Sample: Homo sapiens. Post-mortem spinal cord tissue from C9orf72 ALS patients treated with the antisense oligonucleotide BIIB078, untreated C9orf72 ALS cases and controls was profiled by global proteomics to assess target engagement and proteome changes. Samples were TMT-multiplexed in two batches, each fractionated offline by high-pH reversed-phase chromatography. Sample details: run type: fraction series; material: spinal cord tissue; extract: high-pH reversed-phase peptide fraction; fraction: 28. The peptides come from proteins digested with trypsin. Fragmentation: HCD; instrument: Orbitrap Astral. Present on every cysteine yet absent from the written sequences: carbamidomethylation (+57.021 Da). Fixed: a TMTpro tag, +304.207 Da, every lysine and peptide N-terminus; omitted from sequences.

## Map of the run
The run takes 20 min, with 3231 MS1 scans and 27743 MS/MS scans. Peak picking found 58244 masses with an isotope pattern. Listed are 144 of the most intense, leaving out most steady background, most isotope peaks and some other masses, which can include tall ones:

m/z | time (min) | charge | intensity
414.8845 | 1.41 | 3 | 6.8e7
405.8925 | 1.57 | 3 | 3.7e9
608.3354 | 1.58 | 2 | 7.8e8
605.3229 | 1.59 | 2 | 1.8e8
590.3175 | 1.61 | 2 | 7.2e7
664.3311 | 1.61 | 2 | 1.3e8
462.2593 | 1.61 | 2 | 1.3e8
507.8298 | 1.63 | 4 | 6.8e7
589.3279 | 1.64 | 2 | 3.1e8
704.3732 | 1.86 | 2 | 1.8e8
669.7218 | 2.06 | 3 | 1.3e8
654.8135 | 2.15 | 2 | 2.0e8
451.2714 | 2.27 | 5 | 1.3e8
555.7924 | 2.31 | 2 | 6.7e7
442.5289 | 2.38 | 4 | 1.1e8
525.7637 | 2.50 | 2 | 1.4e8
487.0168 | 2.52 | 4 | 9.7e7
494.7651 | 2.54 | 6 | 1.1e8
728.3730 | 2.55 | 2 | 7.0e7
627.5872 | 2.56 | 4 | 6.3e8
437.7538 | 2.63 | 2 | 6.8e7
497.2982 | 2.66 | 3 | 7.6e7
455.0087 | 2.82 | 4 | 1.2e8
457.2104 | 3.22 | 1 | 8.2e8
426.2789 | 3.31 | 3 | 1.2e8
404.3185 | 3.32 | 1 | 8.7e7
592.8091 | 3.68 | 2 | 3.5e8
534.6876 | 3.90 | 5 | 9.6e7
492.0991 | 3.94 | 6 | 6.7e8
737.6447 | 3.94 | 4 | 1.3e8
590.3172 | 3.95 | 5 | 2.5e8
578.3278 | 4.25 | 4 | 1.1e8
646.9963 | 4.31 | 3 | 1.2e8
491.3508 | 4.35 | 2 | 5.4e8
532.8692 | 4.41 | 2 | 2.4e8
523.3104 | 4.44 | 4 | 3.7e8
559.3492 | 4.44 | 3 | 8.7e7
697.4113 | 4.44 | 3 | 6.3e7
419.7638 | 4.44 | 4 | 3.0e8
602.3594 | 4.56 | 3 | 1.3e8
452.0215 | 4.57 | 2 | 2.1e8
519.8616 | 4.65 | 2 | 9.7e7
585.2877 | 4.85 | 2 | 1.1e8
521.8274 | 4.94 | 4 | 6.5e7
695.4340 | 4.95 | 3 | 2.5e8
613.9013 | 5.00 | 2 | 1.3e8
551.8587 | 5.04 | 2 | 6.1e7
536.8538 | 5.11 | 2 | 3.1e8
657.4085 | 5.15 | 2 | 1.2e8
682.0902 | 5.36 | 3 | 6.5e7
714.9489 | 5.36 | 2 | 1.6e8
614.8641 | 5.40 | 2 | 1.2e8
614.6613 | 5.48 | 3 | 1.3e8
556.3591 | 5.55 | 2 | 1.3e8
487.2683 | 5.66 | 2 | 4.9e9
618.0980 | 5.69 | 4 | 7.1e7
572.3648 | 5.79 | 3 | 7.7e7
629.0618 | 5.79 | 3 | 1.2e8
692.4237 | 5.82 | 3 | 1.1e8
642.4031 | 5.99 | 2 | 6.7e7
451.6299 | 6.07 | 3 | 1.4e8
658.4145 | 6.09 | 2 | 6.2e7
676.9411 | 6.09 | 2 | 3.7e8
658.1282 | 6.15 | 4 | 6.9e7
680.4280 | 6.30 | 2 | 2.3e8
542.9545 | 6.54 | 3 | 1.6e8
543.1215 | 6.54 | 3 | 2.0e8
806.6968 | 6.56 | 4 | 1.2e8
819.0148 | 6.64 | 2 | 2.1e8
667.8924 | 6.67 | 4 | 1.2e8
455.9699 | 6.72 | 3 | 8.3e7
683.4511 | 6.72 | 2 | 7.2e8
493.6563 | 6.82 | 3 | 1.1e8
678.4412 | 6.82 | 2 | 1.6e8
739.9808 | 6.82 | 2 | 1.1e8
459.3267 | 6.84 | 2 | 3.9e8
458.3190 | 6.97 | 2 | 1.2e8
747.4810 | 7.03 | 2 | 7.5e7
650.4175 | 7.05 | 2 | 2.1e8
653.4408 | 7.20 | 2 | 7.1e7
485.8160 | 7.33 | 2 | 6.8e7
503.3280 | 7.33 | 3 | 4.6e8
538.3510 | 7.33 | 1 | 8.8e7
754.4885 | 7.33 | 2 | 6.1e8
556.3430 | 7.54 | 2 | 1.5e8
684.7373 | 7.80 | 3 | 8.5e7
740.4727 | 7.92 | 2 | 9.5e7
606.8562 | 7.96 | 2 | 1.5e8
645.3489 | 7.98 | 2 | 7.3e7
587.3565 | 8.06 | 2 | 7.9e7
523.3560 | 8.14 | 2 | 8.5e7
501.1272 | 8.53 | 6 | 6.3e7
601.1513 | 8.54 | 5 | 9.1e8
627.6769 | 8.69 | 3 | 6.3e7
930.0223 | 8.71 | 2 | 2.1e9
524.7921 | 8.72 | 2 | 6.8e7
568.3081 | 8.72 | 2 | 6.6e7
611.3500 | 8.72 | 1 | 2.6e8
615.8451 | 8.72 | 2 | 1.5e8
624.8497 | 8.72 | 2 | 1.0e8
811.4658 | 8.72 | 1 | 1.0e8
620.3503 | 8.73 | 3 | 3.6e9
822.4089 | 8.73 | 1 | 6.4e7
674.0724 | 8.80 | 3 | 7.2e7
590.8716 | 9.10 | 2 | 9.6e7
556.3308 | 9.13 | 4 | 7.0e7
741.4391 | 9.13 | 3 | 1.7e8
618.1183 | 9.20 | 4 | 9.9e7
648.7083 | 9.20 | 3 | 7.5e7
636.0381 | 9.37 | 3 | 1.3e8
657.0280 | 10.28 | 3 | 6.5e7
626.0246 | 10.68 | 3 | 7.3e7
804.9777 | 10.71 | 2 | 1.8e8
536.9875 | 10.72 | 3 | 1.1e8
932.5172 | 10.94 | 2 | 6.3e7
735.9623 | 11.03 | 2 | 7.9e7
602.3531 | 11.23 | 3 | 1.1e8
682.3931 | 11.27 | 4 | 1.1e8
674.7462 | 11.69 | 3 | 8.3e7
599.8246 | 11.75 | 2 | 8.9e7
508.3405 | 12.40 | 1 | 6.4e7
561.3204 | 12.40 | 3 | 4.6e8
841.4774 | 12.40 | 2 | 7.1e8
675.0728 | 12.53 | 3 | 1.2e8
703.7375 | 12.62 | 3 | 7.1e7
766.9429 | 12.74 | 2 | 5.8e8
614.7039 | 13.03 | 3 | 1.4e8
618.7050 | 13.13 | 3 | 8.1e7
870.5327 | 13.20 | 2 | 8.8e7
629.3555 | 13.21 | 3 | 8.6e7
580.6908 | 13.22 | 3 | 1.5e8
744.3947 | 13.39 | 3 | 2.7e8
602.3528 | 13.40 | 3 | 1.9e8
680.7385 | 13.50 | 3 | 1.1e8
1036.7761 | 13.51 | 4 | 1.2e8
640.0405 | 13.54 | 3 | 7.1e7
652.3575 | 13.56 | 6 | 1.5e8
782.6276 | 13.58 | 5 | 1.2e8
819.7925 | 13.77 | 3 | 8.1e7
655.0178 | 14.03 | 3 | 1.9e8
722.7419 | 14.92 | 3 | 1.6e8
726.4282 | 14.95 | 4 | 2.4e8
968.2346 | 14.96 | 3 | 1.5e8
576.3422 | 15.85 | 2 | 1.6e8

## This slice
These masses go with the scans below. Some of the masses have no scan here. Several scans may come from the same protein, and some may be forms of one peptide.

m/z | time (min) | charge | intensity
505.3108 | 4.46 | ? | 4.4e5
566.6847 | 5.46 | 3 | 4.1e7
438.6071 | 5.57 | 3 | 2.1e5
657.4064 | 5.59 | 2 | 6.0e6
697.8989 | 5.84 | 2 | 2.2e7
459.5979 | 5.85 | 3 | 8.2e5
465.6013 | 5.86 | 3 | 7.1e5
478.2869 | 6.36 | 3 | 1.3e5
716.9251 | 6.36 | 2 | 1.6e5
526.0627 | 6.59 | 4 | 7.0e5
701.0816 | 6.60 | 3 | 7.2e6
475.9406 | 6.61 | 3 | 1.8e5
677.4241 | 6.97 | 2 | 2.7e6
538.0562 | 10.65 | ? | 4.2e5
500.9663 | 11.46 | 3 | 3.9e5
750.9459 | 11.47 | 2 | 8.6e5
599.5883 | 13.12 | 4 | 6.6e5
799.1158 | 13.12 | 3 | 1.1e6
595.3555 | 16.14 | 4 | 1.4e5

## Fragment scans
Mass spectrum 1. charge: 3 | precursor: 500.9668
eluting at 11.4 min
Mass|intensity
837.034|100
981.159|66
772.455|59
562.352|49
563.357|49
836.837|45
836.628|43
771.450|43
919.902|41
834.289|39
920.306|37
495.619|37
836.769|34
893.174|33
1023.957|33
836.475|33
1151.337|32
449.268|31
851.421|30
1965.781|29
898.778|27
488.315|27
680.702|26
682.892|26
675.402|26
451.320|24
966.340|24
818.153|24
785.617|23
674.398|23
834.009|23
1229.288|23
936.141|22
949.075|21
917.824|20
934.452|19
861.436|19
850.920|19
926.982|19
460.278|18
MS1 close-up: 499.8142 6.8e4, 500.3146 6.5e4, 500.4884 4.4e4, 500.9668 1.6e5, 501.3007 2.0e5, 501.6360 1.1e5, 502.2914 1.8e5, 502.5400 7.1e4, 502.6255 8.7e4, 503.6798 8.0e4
Assignments:
449.268	b2
488.315	y4
562.352	b3
674.398	y5
771.450	y6
Top candidate: SGLPAPWISLR
Probability correct: 0.90

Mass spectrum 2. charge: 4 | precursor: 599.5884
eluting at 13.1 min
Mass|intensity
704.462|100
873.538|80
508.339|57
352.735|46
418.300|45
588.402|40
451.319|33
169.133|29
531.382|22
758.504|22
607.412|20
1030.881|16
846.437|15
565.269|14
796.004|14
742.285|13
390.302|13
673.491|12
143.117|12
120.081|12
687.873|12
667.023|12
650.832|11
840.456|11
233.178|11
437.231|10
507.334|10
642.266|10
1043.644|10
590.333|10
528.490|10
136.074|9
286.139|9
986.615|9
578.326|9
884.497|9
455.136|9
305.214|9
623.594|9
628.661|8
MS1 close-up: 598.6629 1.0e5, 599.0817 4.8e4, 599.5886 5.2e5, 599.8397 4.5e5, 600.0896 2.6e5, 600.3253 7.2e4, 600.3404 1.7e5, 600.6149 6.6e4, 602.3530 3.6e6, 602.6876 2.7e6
Assignments:
286.139	internal LGD
305.214	intact tag
352.735	y4++
390.302	a1
418.300	b1
451.319	y1
508.339	y2
531.382	b2
588.402	b3
607.412	y3
704.462	y4
758.504	b5
873.538	b6
986.615	b7
1043.644	b8
Top candidate: ILGLGDLGCNGM(ox)GIPVGK
Probability correct: 0.99

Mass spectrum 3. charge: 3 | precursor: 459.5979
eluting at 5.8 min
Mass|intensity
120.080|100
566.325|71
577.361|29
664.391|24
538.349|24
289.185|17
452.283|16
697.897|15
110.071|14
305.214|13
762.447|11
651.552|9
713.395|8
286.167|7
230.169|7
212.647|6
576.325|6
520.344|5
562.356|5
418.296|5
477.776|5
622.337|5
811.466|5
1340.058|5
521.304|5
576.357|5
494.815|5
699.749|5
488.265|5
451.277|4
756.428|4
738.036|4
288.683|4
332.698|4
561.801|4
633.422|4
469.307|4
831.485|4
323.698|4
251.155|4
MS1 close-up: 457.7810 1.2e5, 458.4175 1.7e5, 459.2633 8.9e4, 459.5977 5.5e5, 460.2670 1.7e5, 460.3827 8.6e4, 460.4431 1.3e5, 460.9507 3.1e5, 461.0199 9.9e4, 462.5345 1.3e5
Assignments:
120.080	Imm-F
289.185	y3++
305.214	intact tag
323.698	y4-H2O++
332.698	y4++
452.283	b1
520.344	y2
566.325	b2
577.361	y3
664.391	y4
713.395	b3
811.466	y5
Top candidate: FNFSGS(-h2o)K
Probability correct: 0.70
Not ruled out: FNFS(-h2o)GSK - 0.10; anything else - 0.20
The doubt is over which residue is modified.

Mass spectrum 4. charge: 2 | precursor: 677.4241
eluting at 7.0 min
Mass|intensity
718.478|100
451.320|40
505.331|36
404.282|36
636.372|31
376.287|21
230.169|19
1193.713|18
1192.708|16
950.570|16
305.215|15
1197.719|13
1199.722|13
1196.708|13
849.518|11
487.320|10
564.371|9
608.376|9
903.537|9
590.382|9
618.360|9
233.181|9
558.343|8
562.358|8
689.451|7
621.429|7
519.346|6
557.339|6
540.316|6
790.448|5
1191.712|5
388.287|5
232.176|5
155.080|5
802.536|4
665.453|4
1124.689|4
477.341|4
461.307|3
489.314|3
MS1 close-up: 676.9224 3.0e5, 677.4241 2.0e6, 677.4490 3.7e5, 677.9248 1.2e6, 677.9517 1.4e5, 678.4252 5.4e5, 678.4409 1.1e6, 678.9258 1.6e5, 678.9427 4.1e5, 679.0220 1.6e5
Assignments:
155.080	internal PG
305.215	intact tag
376.287	a1
404.282	b1
451.320	y1
477.341	a2
487.320	b2-H2O
505.331	b2
608.376	a3
618.360	b3-H2O
621.429	y3
636.372	b3
718.478	y4
790.448	b5
849.518	y5
903.537	b6
950.570	y6
Top candidate: VTMPGIK
Probability correct: 0.99

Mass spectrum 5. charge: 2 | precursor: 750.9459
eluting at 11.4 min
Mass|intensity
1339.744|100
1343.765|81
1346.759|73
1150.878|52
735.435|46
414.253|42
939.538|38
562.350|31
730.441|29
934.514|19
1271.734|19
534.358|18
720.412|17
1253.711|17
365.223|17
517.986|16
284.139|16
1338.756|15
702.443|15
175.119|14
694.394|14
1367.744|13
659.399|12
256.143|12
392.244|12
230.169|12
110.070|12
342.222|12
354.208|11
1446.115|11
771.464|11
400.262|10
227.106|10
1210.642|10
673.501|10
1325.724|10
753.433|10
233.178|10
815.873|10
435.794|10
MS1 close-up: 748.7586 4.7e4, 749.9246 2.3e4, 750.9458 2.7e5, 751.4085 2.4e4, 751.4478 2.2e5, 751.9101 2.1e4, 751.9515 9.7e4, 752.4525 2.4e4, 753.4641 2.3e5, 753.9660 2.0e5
Assignments:
175.119	y1
392.244	b1
534.358	a3
562.350	b3
659.399	b4
702.443	a5
730.441	b5
753.433	y6-H2O
771.464	y6
939.538	y8
Top candidate: SGLPAPWISLR
Probability correct: 0.99

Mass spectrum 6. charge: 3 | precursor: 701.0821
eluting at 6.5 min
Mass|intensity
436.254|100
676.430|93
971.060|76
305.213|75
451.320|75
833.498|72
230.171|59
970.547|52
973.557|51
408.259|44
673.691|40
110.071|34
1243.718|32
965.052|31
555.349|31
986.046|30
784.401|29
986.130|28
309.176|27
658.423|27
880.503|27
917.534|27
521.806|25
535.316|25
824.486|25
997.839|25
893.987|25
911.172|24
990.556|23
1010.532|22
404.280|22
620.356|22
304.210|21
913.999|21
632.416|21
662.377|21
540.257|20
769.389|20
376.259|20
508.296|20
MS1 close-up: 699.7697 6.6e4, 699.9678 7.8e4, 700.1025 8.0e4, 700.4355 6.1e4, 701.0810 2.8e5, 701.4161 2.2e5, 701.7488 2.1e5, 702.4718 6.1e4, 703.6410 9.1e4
Assignments:
305.213	intact tag
408.259	a1
436.254	b1
451.320	y1
658.423	y3-H2O
676.430	y3
824.486	y9-H2O++
833.498	y9++
990.556	internal PEMSIK
Top candidate: MPEMSIKPQK
Probability correct: 0.90

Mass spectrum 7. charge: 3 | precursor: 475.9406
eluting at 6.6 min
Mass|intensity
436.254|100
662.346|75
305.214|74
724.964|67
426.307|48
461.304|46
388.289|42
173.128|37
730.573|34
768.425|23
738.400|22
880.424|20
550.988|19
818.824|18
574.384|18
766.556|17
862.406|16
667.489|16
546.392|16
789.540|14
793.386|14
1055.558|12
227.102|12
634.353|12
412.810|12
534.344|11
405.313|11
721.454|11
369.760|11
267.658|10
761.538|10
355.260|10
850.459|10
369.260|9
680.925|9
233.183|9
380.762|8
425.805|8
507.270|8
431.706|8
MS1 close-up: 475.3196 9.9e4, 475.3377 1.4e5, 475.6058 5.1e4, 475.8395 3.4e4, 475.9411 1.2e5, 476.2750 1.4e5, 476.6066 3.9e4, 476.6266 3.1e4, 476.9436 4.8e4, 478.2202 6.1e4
Assignments: none
Top candidate: none found

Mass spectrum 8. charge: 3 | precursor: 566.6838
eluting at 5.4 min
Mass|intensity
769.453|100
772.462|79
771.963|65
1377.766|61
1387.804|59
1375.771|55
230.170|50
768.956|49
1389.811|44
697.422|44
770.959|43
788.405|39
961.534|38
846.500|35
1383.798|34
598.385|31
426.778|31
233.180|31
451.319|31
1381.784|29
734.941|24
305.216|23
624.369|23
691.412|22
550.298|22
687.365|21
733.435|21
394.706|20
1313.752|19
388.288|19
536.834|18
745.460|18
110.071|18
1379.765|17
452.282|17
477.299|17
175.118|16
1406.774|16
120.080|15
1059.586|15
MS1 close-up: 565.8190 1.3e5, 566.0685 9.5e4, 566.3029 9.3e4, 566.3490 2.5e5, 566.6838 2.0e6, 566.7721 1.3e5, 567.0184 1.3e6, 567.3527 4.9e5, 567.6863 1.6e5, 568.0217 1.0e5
Assignments: none
Top candidate: not identified

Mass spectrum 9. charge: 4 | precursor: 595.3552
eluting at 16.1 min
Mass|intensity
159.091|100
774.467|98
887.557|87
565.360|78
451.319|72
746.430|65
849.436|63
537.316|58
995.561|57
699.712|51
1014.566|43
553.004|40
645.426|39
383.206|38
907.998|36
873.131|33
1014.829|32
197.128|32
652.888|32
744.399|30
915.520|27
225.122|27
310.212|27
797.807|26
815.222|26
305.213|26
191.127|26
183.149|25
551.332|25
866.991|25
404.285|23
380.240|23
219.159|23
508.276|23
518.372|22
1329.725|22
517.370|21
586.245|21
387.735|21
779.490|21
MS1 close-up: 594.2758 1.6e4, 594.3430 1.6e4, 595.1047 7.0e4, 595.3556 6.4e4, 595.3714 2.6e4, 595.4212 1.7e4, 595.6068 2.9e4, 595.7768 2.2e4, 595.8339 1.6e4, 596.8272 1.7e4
Assignments:
159.091	Imm-W
197.128	internal PV
305.213	intact tag
310.212	internal PVL
383.206	internal WPV
404.285	b1
451.319	y1
517.370	b2
518.372	b2 iso1
565.360	y2
645.426	b3
652.888	y9++
774.467	b4
779.490	y4
866.991	y12++
887.557	b5
995.561	y6
Top candidate: VIQEIWPVLSETLNK isolated at M+1
Probability correct: 0.99

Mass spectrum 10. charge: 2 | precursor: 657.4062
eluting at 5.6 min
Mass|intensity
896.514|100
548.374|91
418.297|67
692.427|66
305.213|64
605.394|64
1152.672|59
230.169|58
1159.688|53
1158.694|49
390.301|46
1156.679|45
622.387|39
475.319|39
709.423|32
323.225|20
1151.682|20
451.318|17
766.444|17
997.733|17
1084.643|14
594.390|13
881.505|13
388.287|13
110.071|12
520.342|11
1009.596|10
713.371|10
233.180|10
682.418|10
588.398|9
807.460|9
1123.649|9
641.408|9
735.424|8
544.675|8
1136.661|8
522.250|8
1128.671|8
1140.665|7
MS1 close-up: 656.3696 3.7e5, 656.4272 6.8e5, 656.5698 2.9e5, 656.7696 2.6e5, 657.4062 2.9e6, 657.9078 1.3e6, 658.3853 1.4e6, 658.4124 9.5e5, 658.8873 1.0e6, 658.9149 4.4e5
Assignments:
305.213	intact tag
390.301	a1
418.297	b1
451.318	y1
475.319	b2
548.374	y2
594.390	a3
605.394	y3
622.387	b3
692.427	y4
709.423	b4
766.444	b5
896.514	y6
Top candidate: IGFSGPK
Probability correct: 0.99

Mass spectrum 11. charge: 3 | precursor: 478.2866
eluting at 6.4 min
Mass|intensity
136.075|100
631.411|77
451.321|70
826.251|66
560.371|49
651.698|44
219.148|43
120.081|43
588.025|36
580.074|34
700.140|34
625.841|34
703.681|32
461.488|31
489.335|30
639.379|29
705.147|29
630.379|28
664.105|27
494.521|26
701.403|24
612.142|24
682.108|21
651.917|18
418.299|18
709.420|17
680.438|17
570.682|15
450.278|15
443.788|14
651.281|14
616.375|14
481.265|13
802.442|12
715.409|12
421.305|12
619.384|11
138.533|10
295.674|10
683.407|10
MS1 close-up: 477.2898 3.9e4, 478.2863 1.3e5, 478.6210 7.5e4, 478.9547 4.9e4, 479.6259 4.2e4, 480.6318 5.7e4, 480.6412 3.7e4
Assignments:
136.075	Imm-Y
418.299	b1
451.321	y1
489.335	b2
560.371	b3
631.411	b4
639.379	y3
802.442	y4
Top candidate: LAAAYGMK
Probability correct: 0.99

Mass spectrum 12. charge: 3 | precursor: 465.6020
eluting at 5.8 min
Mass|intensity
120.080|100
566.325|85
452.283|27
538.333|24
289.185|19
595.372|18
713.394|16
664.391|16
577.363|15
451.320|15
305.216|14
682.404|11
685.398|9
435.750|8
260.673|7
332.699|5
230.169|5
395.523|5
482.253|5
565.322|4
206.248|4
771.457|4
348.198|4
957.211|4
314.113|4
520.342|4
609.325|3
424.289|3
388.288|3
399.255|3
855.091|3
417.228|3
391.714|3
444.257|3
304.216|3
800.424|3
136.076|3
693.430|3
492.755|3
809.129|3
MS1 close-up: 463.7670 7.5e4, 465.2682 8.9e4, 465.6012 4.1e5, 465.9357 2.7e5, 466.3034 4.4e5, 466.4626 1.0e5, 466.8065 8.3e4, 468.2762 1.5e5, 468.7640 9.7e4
Assignments:
120.080	Imm-F
260.673	y2-H2O++
289.185	y3-H2O++
305.216	intact tag
332.699	y4-H2O++
424.289	a1
451.320	y1
452.283	b1
520.342	y2-H2O
538.333	a2
566.325	b2
577.363	y3-H2O
595.372	y3
664.391	y4-H2O
682.404	y4
685.398	a3
713.394	b3
800.424	b4
Top candidate: FNFSGSK
Probability correct: 0.98

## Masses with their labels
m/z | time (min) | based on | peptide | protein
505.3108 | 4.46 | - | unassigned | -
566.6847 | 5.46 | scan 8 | unassigned | -
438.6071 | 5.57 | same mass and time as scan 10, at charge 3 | IGFSGPK | AHNAK
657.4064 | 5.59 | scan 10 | IGFSGPK | AHNAK
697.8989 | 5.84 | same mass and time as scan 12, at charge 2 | FNFSGSK | AHNAK
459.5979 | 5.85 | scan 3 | FNFSGS(-h2o)K (uncertain) | AHNAK, if the peptide is right
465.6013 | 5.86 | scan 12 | FNFSGSK | AHNAK
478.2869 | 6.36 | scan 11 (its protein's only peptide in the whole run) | LAAAYGMK | RAB39B (rests on one peptide)
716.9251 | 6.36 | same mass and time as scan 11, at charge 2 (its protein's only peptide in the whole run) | LAAAYGMK | RAB39B (rests on one peptide)
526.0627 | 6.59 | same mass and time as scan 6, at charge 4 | MPEMSIKPQK | AHNAK
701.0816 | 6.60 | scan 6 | MPEMSIKPQK | AHNAK
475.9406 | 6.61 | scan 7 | unassigned | -
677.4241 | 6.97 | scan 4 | VTMPGIK | AHNAK
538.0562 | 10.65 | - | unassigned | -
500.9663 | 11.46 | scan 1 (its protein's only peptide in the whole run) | SGLPAPWISLR | FCGRT (rests on one peptide)
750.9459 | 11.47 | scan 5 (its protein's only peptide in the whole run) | SGLPAPWISLR | FCGRT (rests on one peptide)
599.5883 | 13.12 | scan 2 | ILGLGDLGCNGM(ox)GIPVGK | ME1
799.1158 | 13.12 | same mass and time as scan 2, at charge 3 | ILGLGDLGCNGM(ox)GIPVGK | ME1
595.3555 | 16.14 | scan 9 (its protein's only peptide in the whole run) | VIQEIWPVLSETLNK isolated at M+1 | TNPO3 (rests on one peptide)

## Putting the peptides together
- Scans 4, 6, 10 and 12: 4 peptides of Neuroblast differentiation-associated protein AHNAK (AHNAK, Q09666). These scans cover residues 246-252, 1441-1450, 3357-3363 and 4930-4936 of its 5890 residues. Scan 3 may belong here too.